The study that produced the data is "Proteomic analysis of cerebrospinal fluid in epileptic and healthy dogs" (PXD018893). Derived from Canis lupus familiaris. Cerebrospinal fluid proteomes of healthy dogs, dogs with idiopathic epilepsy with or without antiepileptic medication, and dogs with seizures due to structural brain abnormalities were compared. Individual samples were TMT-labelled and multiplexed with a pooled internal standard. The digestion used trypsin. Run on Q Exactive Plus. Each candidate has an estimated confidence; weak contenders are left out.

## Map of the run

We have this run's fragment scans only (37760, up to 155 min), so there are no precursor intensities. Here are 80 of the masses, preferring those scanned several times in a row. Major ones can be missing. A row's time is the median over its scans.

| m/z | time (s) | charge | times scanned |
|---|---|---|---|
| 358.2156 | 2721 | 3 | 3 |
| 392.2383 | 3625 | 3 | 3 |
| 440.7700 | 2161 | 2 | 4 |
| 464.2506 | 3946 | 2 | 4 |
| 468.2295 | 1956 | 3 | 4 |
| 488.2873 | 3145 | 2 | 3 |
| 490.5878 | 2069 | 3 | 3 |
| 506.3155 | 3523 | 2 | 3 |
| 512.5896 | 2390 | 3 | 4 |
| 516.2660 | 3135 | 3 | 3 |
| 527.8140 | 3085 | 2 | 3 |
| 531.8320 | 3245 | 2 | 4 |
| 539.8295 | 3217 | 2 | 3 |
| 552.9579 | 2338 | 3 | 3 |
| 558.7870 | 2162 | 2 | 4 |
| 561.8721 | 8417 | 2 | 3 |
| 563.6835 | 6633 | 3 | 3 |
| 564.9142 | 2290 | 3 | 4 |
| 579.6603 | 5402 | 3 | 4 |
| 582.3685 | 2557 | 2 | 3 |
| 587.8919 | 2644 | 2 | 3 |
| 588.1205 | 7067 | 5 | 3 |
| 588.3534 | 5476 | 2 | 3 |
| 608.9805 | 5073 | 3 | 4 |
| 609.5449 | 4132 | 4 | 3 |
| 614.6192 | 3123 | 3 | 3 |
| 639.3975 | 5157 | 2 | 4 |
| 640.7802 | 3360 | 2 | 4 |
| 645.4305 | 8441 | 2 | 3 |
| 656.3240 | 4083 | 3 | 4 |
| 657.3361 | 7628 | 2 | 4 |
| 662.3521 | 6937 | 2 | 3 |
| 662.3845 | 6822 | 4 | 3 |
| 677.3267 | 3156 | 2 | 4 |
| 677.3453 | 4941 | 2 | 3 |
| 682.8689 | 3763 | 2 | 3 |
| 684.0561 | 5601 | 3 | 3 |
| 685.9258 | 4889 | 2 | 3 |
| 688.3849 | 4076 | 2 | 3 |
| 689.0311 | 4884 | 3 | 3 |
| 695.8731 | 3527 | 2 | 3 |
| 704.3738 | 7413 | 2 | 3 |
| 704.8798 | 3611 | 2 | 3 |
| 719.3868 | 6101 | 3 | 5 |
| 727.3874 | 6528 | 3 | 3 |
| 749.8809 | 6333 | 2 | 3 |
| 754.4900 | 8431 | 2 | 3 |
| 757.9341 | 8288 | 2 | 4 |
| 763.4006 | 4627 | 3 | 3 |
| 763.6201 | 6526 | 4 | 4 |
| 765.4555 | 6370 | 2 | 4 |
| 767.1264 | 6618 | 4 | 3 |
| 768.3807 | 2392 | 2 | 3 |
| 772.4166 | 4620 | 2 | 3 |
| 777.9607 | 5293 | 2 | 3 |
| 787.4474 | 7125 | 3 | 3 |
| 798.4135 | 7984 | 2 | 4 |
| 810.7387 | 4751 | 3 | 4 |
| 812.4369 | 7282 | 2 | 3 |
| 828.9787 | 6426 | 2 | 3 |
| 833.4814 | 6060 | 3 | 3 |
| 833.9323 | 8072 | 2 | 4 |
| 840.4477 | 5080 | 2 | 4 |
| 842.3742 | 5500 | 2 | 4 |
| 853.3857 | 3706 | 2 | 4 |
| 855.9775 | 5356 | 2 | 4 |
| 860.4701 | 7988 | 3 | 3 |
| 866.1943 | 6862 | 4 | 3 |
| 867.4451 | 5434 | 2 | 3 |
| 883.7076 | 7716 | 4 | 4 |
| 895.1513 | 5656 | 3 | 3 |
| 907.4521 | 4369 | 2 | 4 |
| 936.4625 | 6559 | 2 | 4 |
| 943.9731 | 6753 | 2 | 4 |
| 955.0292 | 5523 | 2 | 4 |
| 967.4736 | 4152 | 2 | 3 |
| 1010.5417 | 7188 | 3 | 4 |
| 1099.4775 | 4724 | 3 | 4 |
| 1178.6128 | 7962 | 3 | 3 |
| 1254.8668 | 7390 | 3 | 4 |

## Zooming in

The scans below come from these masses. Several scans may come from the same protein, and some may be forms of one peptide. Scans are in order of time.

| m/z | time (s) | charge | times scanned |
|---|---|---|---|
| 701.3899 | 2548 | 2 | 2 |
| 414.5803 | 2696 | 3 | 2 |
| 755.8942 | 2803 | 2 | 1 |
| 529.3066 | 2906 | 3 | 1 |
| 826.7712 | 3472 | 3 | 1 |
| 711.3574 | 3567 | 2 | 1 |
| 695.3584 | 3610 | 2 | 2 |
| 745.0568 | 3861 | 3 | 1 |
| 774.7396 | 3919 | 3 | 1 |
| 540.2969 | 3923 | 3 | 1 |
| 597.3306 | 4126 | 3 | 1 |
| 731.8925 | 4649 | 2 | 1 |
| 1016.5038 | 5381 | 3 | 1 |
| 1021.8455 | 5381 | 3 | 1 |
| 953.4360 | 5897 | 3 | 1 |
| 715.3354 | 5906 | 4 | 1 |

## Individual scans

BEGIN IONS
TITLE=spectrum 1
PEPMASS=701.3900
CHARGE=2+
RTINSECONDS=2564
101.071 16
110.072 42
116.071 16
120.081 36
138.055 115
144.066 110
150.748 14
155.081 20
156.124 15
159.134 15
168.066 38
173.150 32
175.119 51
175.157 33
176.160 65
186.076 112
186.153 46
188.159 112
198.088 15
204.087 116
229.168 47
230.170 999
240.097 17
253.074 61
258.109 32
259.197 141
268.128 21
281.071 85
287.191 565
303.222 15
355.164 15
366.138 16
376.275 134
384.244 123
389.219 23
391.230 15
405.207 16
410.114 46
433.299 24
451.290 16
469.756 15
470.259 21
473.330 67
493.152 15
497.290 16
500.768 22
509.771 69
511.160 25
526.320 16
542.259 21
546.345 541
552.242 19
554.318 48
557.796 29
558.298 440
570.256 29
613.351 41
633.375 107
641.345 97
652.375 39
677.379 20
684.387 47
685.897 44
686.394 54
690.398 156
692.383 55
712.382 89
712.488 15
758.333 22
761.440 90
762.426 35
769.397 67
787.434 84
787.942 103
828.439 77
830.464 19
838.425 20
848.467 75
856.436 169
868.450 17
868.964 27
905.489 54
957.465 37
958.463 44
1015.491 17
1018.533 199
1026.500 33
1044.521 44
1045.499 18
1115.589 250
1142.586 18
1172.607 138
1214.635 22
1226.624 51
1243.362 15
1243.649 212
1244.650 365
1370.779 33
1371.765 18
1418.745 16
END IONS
Explained peaks: 376.28: y1+ +K(tmt); 433.30: y2+ +G; 546.35: y3+ +P(ox); 633.38: y4+ +S; 690.40: y5+ +G; 761.44: y6+ +A; 848.47: y7+ +S; 905.49: y8+ +G; 1018.53: y9+ +P(ox); 509.77: y9++; 1115.59: y10+ +P; 558.30: y10++; 287.19: b1+ +(tmt)-G; 384.24: b2+ +P; 497.29: b3+ +P(ox); 554.32: b4+ +G; 641.35: b5+ +S; 712.38: b6+ +A; 769.40: b7+ +G; 856.44: b8+ +S; 1026.50: b10+ +P(ox)G; 830.46: y7-H2O+; 500.77: y9-H2O++; 838.43: b8-H2O+; 259.20: a1+; 526.32: a4+; 613.35: a5+; 684.39: a6+; 828.44: a8+; 692.38: precursor-H2O++; 240.10: internal P(ox)GS-H2O; 258.11: internal P(ox)GS; 268.13: internal PP(ox)G; 355.16: internal PP(ox)GS; 230.17: whole tag
Peptide: (tmt)-GPP(ox)GSAGSP(ox)GK(tmt) (90%)
Source protein: Collagen alpha-1(I) chain (COL1A1, Q9XSJ7)

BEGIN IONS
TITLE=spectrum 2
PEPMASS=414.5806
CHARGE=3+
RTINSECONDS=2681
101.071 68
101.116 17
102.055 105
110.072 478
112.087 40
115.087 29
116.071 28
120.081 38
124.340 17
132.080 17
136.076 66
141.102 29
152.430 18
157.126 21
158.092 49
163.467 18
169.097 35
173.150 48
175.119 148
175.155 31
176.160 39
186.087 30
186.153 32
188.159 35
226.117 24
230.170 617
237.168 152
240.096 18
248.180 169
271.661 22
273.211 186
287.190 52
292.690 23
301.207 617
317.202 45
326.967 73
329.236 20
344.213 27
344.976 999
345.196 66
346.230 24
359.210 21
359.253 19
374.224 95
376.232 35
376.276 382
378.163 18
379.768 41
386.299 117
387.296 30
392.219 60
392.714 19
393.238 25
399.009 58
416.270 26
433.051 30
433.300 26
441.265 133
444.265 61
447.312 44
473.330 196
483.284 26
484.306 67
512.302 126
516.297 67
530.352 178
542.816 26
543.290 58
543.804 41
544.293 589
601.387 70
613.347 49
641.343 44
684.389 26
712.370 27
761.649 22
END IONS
Explained peaks: 376.28: y1+ +K(tmt); 473.33: y2+ +P; 237.17: y2++; 530.35: y3+ +G; 601.39: y4+ +A; 287.19: b1+ +(tmt)-G; 374.22: b2+ +S; 544.29: b4+ +P(ox)G; 641.34: b5+ +P; 359.25: y1-NH3+; 346.23: a2+; 516.30: a4+; 613.35: a5+; 226.12: internal GPA; 230.17: whole tag
Peptide: (tmt)-GSP(ox)GPAGPK(tmt) (75%)
Source protein: Collagen alpha-1(I) chain (COL1A1, Q9XSJ7), if the peptide is right

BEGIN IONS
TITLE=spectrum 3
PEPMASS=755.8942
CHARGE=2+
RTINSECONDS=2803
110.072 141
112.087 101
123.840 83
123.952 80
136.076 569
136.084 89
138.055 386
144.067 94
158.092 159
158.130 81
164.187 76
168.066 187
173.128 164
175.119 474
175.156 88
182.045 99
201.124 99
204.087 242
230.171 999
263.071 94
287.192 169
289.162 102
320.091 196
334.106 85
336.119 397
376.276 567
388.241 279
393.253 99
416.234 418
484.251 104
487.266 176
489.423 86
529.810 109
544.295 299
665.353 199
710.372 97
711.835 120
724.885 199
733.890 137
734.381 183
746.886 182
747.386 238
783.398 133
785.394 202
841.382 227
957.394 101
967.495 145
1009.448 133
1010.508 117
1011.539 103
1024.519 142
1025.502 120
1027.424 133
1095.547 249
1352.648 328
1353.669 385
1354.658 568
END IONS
Explained peaks: 175.12: y1+ +R; 783.40: y9+; 967.50: y11+ +PS; 484.25: y11++; 1024.52: y12+ +G; 1095.55: y13+ +A; 287.19: b1+ +(tmt)-G; 416.23: b2+ +E; 487.27: b3+ +A; 544.30: b4+ +G; 785.39: b7+ +PSG; 1010.51: b10+ +PAG; 158.09: y1-NH3+; 710.37: b6-H2O+; 388.24: a2+; 746.89: precursor-H2O++; 747.39: precursor-NH3++; 112.09: Imm-R-NH3; 230.17: whole tag
Peptide: (tmt)-GEAGPSGPAGPTGAR (99%)
Source protein: Collagen alpha-1(I) chain (COL1A1, Q9XSJ7)

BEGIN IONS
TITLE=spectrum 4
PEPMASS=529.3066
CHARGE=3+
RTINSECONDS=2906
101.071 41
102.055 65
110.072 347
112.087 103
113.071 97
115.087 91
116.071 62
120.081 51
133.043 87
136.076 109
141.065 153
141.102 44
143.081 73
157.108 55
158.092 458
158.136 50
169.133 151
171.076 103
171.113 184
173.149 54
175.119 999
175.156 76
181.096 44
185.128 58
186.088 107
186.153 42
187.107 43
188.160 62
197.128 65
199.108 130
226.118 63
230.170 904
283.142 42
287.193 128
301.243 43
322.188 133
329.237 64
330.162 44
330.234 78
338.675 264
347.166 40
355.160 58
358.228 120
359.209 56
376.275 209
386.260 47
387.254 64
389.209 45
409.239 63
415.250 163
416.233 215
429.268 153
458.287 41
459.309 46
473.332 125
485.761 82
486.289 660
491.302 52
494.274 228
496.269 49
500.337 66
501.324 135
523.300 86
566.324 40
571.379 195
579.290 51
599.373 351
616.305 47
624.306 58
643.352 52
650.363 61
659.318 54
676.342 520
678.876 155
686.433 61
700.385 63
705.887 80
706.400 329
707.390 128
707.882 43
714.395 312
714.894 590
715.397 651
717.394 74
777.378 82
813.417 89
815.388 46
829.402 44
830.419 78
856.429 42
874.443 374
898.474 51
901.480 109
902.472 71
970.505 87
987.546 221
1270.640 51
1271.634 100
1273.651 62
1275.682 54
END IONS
Explained peaks: 175.12: y1+ +R; 347.17: y3+ +GD; 409.24: y5++ +P(ox)K(tmt); 987.55: y7+ +P(ox)G; 494.27: y7++; 650.36: y11++; 287.19: b1+ +(tmt)-G; 358.23: b2+ +A; 429.27: b3+ +A; 486.29: b4+ +G; 599.37: b5+ +L; 706.40: b11++; 157.11: y1-H2O+; 158.09: y1-NH3+; 970.51: y7-NH3+; 485.76: y7-NH3++; 330.23: a2+; 571.38: a5+; 523.30: precursor-H2O+++; 112.09: Imm-R-NH3; 230.17: whole tag
Peptide: (tmt)-GAAGLP(ox)GP(ox)K(tmt)GDR (70%)
Source protein: Collagen alpha-1(I) chain (COL1A1, Q9XSJ7), if the peptide is right

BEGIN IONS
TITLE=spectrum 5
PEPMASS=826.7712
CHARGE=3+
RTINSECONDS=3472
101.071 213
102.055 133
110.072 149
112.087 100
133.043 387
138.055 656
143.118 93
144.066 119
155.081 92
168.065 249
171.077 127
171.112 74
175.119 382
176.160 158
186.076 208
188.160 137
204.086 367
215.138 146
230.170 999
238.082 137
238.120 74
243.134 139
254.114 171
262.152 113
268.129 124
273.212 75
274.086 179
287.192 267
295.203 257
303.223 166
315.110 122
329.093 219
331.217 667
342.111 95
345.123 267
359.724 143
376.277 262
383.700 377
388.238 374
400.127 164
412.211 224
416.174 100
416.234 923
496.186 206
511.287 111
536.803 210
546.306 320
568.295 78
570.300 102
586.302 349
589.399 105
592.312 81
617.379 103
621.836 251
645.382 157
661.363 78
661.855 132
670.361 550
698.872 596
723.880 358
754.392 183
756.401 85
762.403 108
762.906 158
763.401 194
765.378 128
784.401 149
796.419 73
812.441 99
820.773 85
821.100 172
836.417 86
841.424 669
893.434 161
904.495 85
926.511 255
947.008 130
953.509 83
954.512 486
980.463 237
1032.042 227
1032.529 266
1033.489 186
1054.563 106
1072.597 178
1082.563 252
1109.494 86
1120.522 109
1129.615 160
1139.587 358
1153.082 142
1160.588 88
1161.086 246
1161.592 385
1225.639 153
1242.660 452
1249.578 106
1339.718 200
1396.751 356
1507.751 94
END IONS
Explained peaks: 175.12: y1+ +R; 589.40: y3+ +GK(tmt); 295.20: y3++; 359.72: y4++ +E; 904.50: y6+ +GE; 1072.60: y8+ +PA; 536.80: y8++; 1129.62: y9+ +G; 1242.66: y10+ +P(ox); 621.84: y10++; 1339.72: y11+ +P; 670.36: y11++; 1396.75: y12+ +G; 698.87: y12++; 762.91: y13++ +Q; 947.01: y17++; 1032.04: y19++ +P(ox)G; 287.19: b1+ +(tmt)-G; 416.23: b2+ +E; 586.30: b4+ +P(ox)G; 784.40: b6+ +PT; 841.42: b7+ +G; 954.51: b8+ +I; 1082.56: b9+ +Q; 1139.59: b10+ +G; 1225.64: y10-NH3+; 661.36: y11-H2O++; 661.86: y11-NH3++; 1507.75: y13-NH3+; 754.39: y13-NH3++; 568.30: b4-H2O+; 388.24: a2+; 926.51: a8+; 820.77: precursor-H2O+++; 821.10: precursor-NH3+++; 143.12: internal GI-CO; 155.08: internal GP; 171.08: internal P(ox)G; 171.11: internal GI; 268.13: internal P(ox)GP; 101.07: Imm-Q; 102.06: Imm-E; 112.09: Imm-R-NH3; 230.17: whole tag; 763.40: y13++ 13C
Peptide: (tmt)-GEP(ox)GPTGIQGPP(ox)GPAGEEGK(tmt)R (75%)
Source protein: Collagen alpha-1(I) chain (COL1A1, Q9XSJ7), if the peptide is right

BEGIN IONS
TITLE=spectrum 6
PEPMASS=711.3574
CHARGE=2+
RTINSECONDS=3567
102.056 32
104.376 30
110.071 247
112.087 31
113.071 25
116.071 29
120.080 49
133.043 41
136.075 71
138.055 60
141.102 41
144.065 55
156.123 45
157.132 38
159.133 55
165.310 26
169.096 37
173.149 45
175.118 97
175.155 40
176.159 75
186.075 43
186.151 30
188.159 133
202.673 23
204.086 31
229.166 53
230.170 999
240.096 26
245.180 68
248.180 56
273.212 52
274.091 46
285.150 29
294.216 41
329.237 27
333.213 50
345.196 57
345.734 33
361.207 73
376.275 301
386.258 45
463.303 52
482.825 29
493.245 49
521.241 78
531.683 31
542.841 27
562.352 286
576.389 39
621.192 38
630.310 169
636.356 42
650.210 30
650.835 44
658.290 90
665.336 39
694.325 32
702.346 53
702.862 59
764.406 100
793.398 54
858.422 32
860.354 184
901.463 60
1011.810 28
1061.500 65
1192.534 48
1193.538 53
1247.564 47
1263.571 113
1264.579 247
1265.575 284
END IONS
Explained peaks: 376.28: y1+ +K(tmt); 562.35: y2+ +W; 764.41: y4+ +SD; 901.46: y5+ +H; 1061.50: y6+ +C(cam); 361.21: b1+ +(tmt)-M; 521.24: b2+ +C(cam); 658.29: b3+ +H; 860.35: b5+ +SD; 333.21: a1+; 493.25: a2+; 630.31: a3+; 702.35: precursor-H2O++; 110.07: Imm-H; 133.04: Imm-C(cam); 230.17: whole tag
Peptide: (tmt)-MC(cam)HSDWK(tmt) (95%)
Source protein: Collagen alpha-1(I) chain (COL1A1, Q9XSJ7)

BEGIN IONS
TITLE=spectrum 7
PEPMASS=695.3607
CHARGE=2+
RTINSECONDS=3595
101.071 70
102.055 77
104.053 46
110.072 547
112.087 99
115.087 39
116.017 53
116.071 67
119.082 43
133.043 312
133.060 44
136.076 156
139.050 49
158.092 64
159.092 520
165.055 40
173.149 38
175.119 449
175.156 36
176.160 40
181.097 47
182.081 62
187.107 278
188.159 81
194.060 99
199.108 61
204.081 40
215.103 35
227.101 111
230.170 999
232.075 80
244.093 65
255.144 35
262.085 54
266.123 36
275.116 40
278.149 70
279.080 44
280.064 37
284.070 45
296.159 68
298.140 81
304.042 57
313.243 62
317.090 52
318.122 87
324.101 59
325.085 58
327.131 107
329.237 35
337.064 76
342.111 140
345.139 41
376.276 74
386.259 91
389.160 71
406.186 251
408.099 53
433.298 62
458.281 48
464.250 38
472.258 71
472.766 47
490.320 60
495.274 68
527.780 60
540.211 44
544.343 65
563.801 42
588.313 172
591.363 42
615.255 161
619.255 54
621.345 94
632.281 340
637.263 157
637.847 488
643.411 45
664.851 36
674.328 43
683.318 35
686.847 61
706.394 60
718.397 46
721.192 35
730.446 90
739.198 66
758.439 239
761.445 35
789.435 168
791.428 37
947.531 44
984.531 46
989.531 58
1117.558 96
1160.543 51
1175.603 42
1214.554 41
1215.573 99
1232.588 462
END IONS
Explained peaks: 175.12: y1+ +R; 406.19: y3+ +AC(cam); 632.28: y5+ +PE; 989.53: y6+ +K(tmt); 495.27: y6++; 588.31: y7++ +W; 637.85: y8++ +V; 215.10: b2+ +DV; 758.44: b4+ +WK(tmt); 984.53: b6+ +PE; 158.09: y1-NH3+; 318.12: y2-NH3+; 389.16: y3-NH3+; 615.26: y5-NH3+; 187.11: a2+; 730.45: a4+; 686.85: precursor-NH3++; 298.14: internal PEA; 643.41: internal VWK(tmt); 102.06: Imm-E; 112.09: Imm-R-NH3; 133.04: Imm-C(cam); 159.09: Imm-W; 230.17: whole tag
Peptide: DVWK(tmt)PEAC(cam)R (99%)
Source protein: Collagen alpha-1(I) chain (COL1A1, Q9XSJ7)

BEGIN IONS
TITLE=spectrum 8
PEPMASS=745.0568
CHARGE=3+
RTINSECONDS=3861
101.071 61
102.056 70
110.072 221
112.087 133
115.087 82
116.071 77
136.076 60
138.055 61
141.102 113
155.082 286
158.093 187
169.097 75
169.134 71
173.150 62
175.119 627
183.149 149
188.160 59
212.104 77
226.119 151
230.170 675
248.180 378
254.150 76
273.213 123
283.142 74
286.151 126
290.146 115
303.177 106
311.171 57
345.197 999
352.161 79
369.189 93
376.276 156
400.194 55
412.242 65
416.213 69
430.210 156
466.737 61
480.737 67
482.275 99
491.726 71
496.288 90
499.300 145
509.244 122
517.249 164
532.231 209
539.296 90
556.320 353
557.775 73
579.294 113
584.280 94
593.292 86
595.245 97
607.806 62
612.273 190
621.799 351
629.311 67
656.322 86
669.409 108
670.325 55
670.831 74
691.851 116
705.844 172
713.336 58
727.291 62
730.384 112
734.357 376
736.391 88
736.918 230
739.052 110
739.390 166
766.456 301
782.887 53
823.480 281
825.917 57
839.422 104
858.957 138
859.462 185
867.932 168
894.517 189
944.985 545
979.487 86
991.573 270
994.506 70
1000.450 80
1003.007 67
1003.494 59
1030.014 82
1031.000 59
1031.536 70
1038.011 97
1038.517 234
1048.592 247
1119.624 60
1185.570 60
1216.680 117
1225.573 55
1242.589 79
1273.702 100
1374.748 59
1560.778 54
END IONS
Explained peaks: 175.12: y1+ +R; 303.18: y3+ +GA; 499.30: y5+ +PV; 556.32: y6+ +G; 669.41: y7+ +I; 766.46: y8+ +P; 823.48: y9+ +G; 412.24: y9++; 894.52: y10+ +A; 991.57: y11+ +P; 496.29: y11++; 1048.59: y12+ +G; 1119.62: y13+ +A; 1216.68: y14+ +P; 1273.70: y15+ +G; 1374.75: y16+ +T; 858.96: y19++ +RGE; 944.99: y21++ +GD; 345.20: b1+ +(tmt)-N(deam); 517.25: b3+ +GD; 430.21: b6++ +RGE; 480.74: b7++ +T; 509.24: b8++ +G; 557.78: b9++ +P; 1185.57: b10+ +A; 593.29: b10++; 1242.59: b11+ +G; 621.80: b11++; 670.33: b12++ +P; 705.84: b13++ +A; 734.36: b14++ +G; 782.89: b15++ +P; 839.42: b16++ +I; 867.93: b17++ +G; 994.51: b20++ +PVG; 158.09: y1-NH3+; 286.15: y3-NH3+; 482.28: y5-NH3+; 539.30: y6-NH3+; 656.32: b4-NH3+; 713.34: b5-NH3+; 1000.45: b8-NH3+; 584.28: b10-H2O++; 1225.57: b11-NH3+; 739.05: precursor-H2O+++; 141.10: internal PA-CO; 155.08: internal GP; 169.10: internal PA; 226.12: internal GPA; 254.15: internal GPV; 283.14: internal GPAG; 311.17: internal GPVG; 102.06: Imm-E; 112.09: Imm-R-NH3; 230.17: whole tag; 670.83: b12++ 13C; 739.39: precursor-H2O+++ 13C; 859.46: y19++ 13C
Peptide: (tmt)-N(deam)GDRGETGPAGPAGPIGPVGAR (99%)
Source protein: Collagen alpha-1(I) chain (COL1A1, Q9XSJ7)

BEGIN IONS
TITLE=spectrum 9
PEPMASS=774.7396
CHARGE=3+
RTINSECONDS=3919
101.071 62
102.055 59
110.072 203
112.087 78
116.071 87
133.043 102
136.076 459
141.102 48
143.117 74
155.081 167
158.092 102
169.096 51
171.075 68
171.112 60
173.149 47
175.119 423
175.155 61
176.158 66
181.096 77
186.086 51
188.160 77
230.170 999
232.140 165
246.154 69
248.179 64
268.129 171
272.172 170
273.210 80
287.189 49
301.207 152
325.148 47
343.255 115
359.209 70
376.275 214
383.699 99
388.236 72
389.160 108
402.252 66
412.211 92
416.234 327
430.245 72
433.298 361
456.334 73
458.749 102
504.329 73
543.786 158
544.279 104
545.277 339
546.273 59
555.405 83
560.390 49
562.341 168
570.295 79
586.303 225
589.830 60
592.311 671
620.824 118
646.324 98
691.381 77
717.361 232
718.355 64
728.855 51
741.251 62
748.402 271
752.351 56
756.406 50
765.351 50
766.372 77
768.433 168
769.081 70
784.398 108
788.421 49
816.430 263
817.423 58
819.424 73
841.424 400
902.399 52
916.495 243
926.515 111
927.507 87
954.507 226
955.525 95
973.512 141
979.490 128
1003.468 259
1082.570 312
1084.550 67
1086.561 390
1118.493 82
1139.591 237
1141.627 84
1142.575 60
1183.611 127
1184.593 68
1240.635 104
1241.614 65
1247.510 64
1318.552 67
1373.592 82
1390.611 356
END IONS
Explained peaks: 376.28: y1+ +K(tmt); 433.30: y2+ +G; 562.34: y3+ +E; 691.38: y4+ +E; 748.40: y5+ +G; 916.50: y7+ +PA; 458.75: y7++; 973.51: y8+ +G; 1086.56: y9+ +P(ox); 543.79: y9++; 1183.61: y10+ +P; 592.31: y10++; 1240.64: y11+ +G; 620.82: y11++; 287.19: b1+ +(tmt)-G; 416.23: b2+ +E; 586.30: b4+ +P(ox)G; 784.40: b6+ +PT; 841.42: b7+ +G; 954.51: b8+ +I; 1082.57: b9+ +Q; 1139.59: b10+ +G; 388.24: a2+; 756.41: a6+; 926.52: a8+; 268.13: internal P(ox)GP; 325.15: internal GPP(ox)G; 101.07: Imm-Q; 102.06: Imm-E; 230.17: whole tag
Peptide: (tmt)-GEP(ox)GPTGIQGPP(ox)GPAGEEGK(tmt) (75%)
Source protein: Collagen alpha-1(I) chain (COL1A1, Q9XSJ7), if the peptide is right

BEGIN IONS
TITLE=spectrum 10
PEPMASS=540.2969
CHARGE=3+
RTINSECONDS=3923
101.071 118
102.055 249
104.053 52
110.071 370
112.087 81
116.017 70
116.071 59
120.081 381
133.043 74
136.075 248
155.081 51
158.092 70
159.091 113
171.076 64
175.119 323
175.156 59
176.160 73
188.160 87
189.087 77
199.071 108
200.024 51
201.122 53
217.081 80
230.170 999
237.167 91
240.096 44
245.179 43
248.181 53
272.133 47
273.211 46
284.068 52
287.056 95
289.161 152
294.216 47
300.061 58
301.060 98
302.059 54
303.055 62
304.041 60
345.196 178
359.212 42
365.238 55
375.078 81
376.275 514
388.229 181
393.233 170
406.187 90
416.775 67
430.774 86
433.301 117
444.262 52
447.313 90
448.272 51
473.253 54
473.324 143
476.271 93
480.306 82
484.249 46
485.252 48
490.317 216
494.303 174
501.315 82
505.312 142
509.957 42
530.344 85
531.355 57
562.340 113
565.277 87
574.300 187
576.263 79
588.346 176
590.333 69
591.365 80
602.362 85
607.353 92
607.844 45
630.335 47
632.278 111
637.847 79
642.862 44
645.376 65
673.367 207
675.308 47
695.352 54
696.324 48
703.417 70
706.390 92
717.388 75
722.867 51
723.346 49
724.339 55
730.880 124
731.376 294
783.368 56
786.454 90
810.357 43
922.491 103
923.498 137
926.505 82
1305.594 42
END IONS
Relative to scan 7, this peptide measures about 229.16 Da heavier. Shared peaks include that scan's y1+, y3+, y5+ and y8++. Moved by the same mass: that scan's b2+ to 444.26.
Explained peaks: 175.12: y1+ +R; 406.19: y3+ +AC(cam); 632.28: y5+ +PE; 637.85: y8++ +VWK(tmt); 345.20: b1+ +(tmt)-D; 444.26: b2+ +V; 630.34: b3+ +W; 494.30: b4++ +K(tmt); 607.35: b6++ +PE; 642.86: b7++ +A; 158.09: y1-NH3+; 102.06: Imm-E; 112.09: Imm-R-NH3; 133.04: Imm-C(cam); 159.09: Imm-W; 230.17: whole tag
Peptide: (tmt)-DVWK(tmt)PEAC(cam)R (90%)
Source protein: Collagen alpha-1(I) chain (COL1A1, Q9XSJ7)

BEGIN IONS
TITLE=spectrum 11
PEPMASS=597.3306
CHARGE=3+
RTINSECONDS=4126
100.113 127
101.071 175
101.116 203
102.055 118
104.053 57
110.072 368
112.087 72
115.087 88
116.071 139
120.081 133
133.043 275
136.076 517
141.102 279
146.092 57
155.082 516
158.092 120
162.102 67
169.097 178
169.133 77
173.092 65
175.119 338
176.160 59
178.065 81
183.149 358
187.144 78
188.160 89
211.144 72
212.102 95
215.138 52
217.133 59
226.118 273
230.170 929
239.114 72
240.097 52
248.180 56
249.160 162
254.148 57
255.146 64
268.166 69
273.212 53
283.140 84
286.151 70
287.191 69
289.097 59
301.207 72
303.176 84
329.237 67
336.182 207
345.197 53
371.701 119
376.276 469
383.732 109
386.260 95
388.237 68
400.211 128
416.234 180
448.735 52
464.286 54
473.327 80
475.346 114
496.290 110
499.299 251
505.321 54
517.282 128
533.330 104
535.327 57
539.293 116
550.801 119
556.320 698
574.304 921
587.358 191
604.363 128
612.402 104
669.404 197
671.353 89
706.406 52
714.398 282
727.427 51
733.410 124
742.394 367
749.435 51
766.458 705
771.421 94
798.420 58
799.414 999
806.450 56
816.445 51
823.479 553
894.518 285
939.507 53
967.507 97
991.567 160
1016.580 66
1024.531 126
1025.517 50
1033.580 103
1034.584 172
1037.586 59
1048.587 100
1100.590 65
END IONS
Against scan 8, the neutral mass is about 443.18 Da lighter. The peaks in common include that scan's y6+, y7+, y8+, y9+, y10+, y11+, y11++ and y12+. Shifted by that mass: that scan's b10+ to 742.39 (b6+ here), b11+ to 799.41 (b7+ here).
Explained peaks: 175.12: y1+ +R; 303.18: y3+ +GA; 499.30: y5+ +PV; 556.32: y6+ +G; 669.40: y7+ +I; 766.46: y8+ +P; 383.73: y8++; 823.48: y9+ +G; 894.52: y10+ +A; 991.57: y11+ +P; 496.29: y11++; 1048.59: y12+ +G; 287.19: b1+ +(tmt)-G; 416.23: b2+ +E; 517.28: b3+ +T; 574.30: b4+ +G; 671.35: b5+ +P; 742.39: b6+ +A; 799.41: b7+ +G; 967.51: b9+ +PA; 1024.53: b10+ +G; 158.09: y1-NH3+; 286.15: y3-NH3+; 539.29: y6-NH3+; 749.44: y8-NH3+; 806.45: y9-NH3+; 388.24: a2+; 714.40: a6+; 771.42: a7+; 939.51: a9+; 141.10: internal PA-CO; 155.08: internal GP; 169.10: internal PA; 183.15: internal PI-CO; 211.14: internal PI; 226.12: internal GPA; 254.15: internal GPV; 268.17: internal GPI; 283.14: internal GPAG; 464.29: internal PIGPV; 102.06: Imm-E; 112.09: Imm-R-NH3; 230.17: whole tag
Peptide: (tmt)-GETGPAGPAGPIGPVGAR (99%)
Source protein: Collagen alpha-1(I) chain (COL1A1, Q9XSJ7)

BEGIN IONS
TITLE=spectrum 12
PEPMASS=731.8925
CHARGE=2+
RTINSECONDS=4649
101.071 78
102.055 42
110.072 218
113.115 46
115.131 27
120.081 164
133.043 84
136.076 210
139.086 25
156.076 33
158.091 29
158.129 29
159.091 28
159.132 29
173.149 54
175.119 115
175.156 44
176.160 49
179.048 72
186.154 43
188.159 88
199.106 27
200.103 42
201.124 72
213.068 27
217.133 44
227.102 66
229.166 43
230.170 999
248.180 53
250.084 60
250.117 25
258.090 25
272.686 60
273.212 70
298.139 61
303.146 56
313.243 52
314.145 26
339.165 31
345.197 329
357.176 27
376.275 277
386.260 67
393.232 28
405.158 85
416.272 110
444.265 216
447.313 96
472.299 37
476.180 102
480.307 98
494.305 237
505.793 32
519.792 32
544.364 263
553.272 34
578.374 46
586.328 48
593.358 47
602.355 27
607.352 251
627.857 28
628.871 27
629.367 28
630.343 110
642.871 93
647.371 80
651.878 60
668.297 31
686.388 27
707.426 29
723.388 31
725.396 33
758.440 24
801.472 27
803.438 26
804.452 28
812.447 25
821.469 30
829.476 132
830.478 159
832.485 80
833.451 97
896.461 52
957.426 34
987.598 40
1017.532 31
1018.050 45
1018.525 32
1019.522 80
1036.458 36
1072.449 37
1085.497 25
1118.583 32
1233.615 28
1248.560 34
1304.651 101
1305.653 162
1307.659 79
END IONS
Relative to scan 10, this peptide measures about 156.10 Da lighter. The peaks in common include that scan's b1+, b2+, b3+, b4++, b6++ and b7++. Moved by the same mass: that scan's y3+ to 250.08 (y2+ here), y5+ to 476.18 (y4+ here).
Explained peaks: 179.05: y1+ +C(cam); 250.08: y2+ +A; 476.18: y4+ +PE; 1019.52: y6+ +WK(tmt); 1118.58: y7+ +V; 345.20: b1+ +(tmt)-D; 444.27: b2+ +V; 630.34: b3+ +W; 987.60: b4+ +K(tmt); 494.31: b4++; 607.35: b6++ +PE; 642.87: b7++ +A; 416.27: a2+; 602.36: a3+; 298.14: internal PEA; 102.06: Imm-E; 133.04: Imm-C(cam); 159.09: Imm-W; 230.17: whole tag
Peptide: (tmt)-DVWK(tmt)PEAC(cam) (95%)
Source protein: Collagen alpha-1(I) chain (COL1A1, Q9XSJ7)

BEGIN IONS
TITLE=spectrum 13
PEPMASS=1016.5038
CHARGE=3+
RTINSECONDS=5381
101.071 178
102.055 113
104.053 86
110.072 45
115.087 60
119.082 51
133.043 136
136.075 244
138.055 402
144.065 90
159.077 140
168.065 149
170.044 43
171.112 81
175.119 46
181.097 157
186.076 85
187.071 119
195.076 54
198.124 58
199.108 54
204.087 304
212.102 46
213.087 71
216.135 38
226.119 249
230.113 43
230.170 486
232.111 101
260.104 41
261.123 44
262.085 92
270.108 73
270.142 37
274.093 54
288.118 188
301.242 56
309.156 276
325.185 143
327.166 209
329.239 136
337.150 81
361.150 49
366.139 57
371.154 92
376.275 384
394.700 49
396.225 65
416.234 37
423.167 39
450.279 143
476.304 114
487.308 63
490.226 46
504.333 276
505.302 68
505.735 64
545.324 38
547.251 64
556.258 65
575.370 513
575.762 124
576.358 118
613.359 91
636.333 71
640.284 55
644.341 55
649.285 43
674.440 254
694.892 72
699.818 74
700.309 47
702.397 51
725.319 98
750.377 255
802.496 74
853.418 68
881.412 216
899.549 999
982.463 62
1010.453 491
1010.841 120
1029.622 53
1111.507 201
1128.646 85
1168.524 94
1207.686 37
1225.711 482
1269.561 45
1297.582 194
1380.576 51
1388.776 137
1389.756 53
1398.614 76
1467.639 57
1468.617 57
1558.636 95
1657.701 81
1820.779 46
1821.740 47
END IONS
Explained peaks: 376.28: y1+ +K(tmt); 504.33: y2+ +Q; 575.37: y3+ +A; 674.44: y4+ +V; 802.50: y5+ +Q; 899.55: y6+ +P; 450.28: y6++; 1128.65: y8+ +TQ; 1225.71: y9+ +P; 613.36: y9++; 1388.78: y10+ +Y; 694.89: y10++; 329.24: b1+ +(tmt)-V; 476.30: b2+ +F; 636.33: b3+ +C(cam); 750.38: b4+ +N; 881.41: b5+ +M; 1010.45: b6+ +E; 1111.51: b7+ +T; 1168.52: b8+ +G; 1297.58: b9+ +E; 1398.61: b10+ +T; 1558.64: b11+ +C(cam); 1657.70: b12+ +V; 1820.78: b13+ +Y; 487.31: y2-NH3+; 1207.69: y9-H2O+; 301.24: a1+; 853.42: a5+; 982.46: a6+; 159.08: internal TG; 171.11: internal VA; 181.10: internal PT-H2O; 187.07: internal GE; 198.12: internal QP-CO; 199.11: internal PT; 212.10: internal TQ-H2O; 226.12: internal QP; 230.11: internal TQ; 232.11: internal C(cam)V-CO; 260.10: internal C(cam)V; 261.12: internal YP; 262.09: internal TC(cam); 270.11: internal ETG-H2O; 288.12: internal ETG; 309.16: internal PTQ-H2O; 325.19: internal PQV; 327.17: internal PTQ; 361.15: internal TC(cam)V; 396.23: internal PQVA; 423.17: internal C(cam)VY; 490.23: internal YPTQ; 101.07: Imm-Q; 102.06: Imm-E; 104.05: Imm-M; 133.04: Imm-C(cam); 136.08: Imm-Y; 230.17: whole tag
Peptide: (tmt)-VFC(cam)NMETGETC(cam)VYPTQPQVAQK(tmt) with an M+2 precursor (99%)
Source protein: Collagen alpha-1(I) chain (COL1A1, Q9XSJ7)

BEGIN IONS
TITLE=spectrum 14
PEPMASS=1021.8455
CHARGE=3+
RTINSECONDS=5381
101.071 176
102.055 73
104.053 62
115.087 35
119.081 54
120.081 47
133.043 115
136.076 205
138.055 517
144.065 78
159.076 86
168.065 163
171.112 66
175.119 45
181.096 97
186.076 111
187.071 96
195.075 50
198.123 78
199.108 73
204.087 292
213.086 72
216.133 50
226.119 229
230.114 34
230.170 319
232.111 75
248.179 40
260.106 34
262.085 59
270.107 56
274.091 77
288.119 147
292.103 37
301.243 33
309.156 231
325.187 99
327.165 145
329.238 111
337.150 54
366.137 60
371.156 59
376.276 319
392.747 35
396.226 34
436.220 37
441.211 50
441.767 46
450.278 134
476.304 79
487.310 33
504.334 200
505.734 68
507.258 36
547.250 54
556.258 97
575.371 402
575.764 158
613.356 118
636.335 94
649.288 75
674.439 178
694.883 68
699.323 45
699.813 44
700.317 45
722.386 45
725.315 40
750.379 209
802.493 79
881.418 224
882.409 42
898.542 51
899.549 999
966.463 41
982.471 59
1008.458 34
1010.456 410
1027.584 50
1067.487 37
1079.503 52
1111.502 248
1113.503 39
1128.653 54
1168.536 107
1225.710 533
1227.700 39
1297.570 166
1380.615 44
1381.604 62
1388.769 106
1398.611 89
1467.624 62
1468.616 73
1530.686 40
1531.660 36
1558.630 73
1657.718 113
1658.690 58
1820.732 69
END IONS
Explained peaks: 376.28: y1+ +K(tmt); 504.33: y2+ +Q; 575.37: y3+ +A; 674.44: y4+ +V; 802.49: y5+ +Q; 899.55: y6+ +P; 450.28: y6++; 1128.65: y8+ +TQ; 329.24: b1+ +(tmt)-V; 476.30: b2+ +F; 636.34: b3+ +C(cam); 750.38: b4+ +N; 881.42: b5+ +M; 1010.46: b6+ +E; 1111.50: b7+ +T; 1168.54: b8+ +G; 1297.57: b9+ +E; 1398.61: b10+ +T; 1558.63: b11+ +C(cam); 1657.72: b12+ +V; 487.31: y2-NH3+; 441.77: y6-NH3++; 1380.62: b10-H2O+; 1381.60: b10-NH3+; 301.24: a1+; 722.39: a4+; 982.47: a6+; 159.08: internal TG; 171.11: internal VA; 187.07: internal GE; 198.12: internal QP-CO; 226.12: internal QP; 230.11: internal TQ; 232.11: internal C(cam)V-CO; 260.11: internal C(cam)V; 262.09: internal TC(cam); 270.11: internal ETG-H2O; 288.12: internal ETG; 309.16: internal TQP-H2O; 325.19: internal PQV; 327.17: internal TQP; 101.07: Imm-Q; 102.06: Imm-E; 104.05: Imm-M; 120.08: Imm-F; 133.04: Imm-C(cam); 136.08: Imm-Y; 230.17: whole tag
Peptide: (tmt)-VFC(cam)NMETGETC(cam)VYP(ox)TQPQVAQK(tmt) with an M+2 precursor (90%)
Source protein: Collagen alpha-1(I) chain (COL1A1, Q9XSJ7)

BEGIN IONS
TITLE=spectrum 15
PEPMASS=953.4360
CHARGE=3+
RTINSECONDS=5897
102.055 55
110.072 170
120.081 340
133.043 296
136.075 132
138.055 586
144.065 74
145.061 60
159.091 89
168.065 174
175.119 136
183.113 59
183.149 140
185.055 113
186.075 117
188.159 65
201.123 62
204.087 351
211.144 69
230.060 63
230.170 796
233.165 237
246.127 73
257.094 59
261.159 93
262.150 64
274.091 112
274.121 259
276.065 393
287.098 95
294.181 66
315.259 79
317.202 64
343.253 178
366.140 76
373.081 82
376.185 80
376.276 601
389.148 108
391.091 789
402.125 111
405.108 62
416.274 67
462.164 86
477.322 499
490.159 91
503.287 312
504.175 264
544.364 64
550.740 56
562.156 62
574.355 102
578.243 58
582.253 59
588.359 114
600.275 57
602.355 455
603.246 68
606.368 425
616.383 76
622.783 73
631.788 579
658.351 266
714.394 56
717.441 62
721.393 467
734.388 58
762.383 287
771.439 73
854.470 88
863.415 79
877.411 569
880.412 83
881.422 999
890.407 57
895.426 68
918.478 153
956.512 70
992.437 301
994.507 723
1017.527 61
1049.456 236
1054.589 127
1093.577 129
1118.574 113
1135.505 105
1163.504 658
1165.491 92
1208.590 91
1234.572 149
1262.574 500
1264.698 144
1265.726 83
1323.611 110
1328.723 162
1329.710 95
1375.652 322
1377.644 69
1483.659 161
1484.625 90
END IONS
Explained peaks: 376.28: y1+ +K(tmt); 477.32: y2+ +T; 606.37: y3+ +E; 721.39: y4+ +D; 881.42: y5+ +C(cam); 994.51: y6+ +I; 1093.58: y7+ +V; 1208.59: y8+ +D; 1483.66: y10+ +C(cam)D; 343.25: b1+ +(tmt)-I; 503.29: b2+ +C(cam); 602.36: b3+ +V; 762.38: b4+ +C(cam); 877.41: b5+ +D; 992.44: b6+ +N(deam); 1049.46: b7+ +G; 1163.50: b8+ +N; 1262.57: b9+ +V; 1375.65: b10+ +L; 588.36: y3-H2O+; 863.42: y5-H2O+; 315.26: a1+; 574.36: a3+; 734.39: a4+; 1135.51: a8+; 1234.57: a9+; 246.13: internal LC(cam)-CO; 274.12: internal LC(cam); 276.07: internal C(cam)D; 287.10: internal N(deam)GN; 389.15: internal LC(cam)D; 391.09: internal C(cam)DN(deam); 402.13: internal DN(deam)GN; 405.11: internal C(cam)DE; 490.16: internal VC(cam)DN(deam); 504.18: internal LC(cam)DD; 102.06: Imm-E; 133.04: Imm-C(cam); 230.17: whole tag
Peptide: (tmt)-IC(cam)VC(cam)DN(deam)GNVLC(cam)DDVIC(cam)DETK(tmt) (90%)
Source protein: Collagen alpha-1(I) chain (COL1A1, Q9XSJ7)

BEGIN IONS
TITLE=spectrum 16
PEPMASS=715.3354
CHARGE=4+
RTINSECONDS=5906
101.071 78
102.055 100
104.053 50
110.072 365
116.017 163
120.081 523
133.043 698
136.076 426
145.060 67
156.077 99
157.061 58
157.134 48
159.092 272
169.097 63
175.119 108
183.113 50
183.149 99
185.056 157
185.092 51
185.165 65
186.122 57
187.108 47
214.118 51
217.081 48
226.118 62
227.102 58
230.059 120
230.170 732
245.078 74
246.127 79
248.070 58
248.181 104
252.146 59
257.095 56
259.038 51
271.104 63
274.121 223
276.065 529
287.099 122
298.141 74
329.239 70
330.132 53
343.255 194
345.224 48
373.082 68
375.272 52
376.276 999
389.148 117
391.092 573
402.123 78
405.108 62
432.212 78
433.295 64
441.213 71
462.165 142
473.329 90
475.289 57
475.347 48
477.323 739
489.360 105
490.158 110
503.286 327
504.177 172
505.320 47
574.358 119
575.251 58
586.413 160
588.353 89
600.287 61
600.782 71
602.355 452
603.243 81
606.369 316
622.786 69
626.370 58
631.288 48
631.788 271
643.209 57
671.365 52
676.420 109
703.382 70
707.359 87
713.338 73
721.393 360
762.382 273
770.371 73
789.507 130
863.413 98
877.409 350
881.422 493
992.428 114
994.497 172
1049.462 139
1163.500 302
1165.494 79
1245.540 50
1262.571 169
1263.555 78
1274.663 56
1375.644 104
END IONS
Same neutral mass as scan 15, in a different charge state and at about the same time. Shared peaks include that scan's b9+, b10+, y1+, y2+, y3+, y4+, y5+ and y6+.
Explained peaks: 376.28: y1+ +K(tmt); 477.32: y2+ +T; 606.37: y3+ +E; 721.39: y4+ +D; 881.42: y5+ +C(cam); 441.21: y5++; 994.50: y6+ +I; 343.26: b1+ +(tmt)-I; 503.29: b2+ +C(cam); 602.36: b3+ +V; 762.38: b4+ +C(cam); 877.41: b5+ +D; 992.43: b6+ +N(deam); 1049.46: b7+ +G; 1163.50: b8+ +N; 1262.57: b9+ +V; 1375.64: b10+ +L; 588.35: y3-H2O+; 703.38: y4-H2O+; 863.41: y5-H2O+; 432.21: y5-H2O++; 1245.54: b9-NH3+; 475.29: a2+; 574.36: a3+; 287.10: internal N(deam)GN; 330.13: internal DDV; 389.15: internal LC(cam)D; 391.09: internal C(cam)DN(deam); 402.12: internal DN(deam)GN; 405.11: internal C(cam)DE; 490.16: internal VC(cam)DN(deam); 504.18: internal LC(cam)DD; 102.06: Imm-E; 133.04: Imm-C(cam); 230.17: whole tag
Peptide: (tmt)-IC(cam)VC(cam)DN(deam)GNVLC(cam)DDVIC(cam)DETK(tmt) (98%)
Source protein: Collagen alpha-1(I) chain (COL1A1, Q9XSJ7)

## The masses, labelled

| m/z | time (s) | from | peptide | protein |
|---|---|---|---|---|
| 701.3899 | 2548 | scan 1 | (tmt)-GPP(ox)GSAGSP(ox)GK(tmt) | COL1A1 |
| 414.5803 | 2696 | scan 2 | (tmt)-GSP(ox)GPAGPK(tmt) (uncertain) | COL1A1, if the peptide is right |
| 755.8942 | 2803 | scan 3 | (tmt)-GEAGPSGPAGPTGAR | COL1A1 |
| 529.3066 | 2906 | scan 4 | (tmt)-GAAGLP(ox)GP(ox)K(tmt)GDR (uncertain) | COL1A1, if the peptide is right |
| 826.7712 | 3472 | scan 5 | (tmt)-GEP(ox)GPTGIQGPP(ox)GPAGEEGK(tmt)R (uncertain) | COL1A1, if the peptide is right |
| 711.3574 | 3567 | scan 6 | (tmt)-MC(cam)HSDWK(tmt) | COL1A1 |
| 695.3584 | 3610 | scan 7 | DVWK(tmt)PEAC(cam)R | COL1A1 |
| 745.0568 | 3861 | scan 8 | (tmt)-N(deam)GDRGETGPAGPAGPIGPVGAR | COL1A1 |
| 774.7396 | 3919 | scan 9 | (tmt)-GEP(ox)GPTGIQGPP(ox)GPAGEEGK(tmt) (uncertain) | COL1A1, if the peptide is right |
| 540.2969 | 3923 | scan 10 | (tmt)-DVWK(tmt)PEAC(cam)R | COL1A1 |
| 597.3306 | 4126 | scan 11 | (tmt)-GETGPAGPAGPIGPVGAR | COL1A1 |
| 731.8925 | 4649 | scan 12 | (tmt)-DVWK(tmt)PEAC(cam) | COL1A1 |
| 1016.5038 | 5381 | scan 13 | (tmt)-VFC(cam)NMETGETC(cam)VYPTQPQVAQK(tmt) with an M+2 precursor | COL1A1 |
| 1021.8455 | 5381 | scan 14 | (tmt)-VFC(cam)NMETGETC(cam)VYP(ox)TQPQVAQK(tmt) with an M+2 precursor | COL1A1 |
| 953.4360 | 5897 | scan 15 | (tmt)-IC(cam)VC(cam)DN(deam)GNVLC(cam)DDVIC(cam)DETK(tmt) | COL1A1 |
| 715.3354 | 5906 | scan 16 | (tmt)-IC(cam)VC(cam)DN(deam)GNVLC(cam)DDVIC(cam)DETK(tmt) | COL1A1 |

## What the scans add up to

- Scans 1, 3, 6, 7, 8, 10, 11, 12, 13, 14, 15 and 16: 9 peptides of Collagen alpha-1(I) chain (COL1A1, Q9XSJ7). These scans cover residues 47-75, 778-792, 1059-1080, 1138-1148, 1260-1266 and 1285-1306 of its 1460 residues. Scans 2, 4, 5 and 9 may belong here too.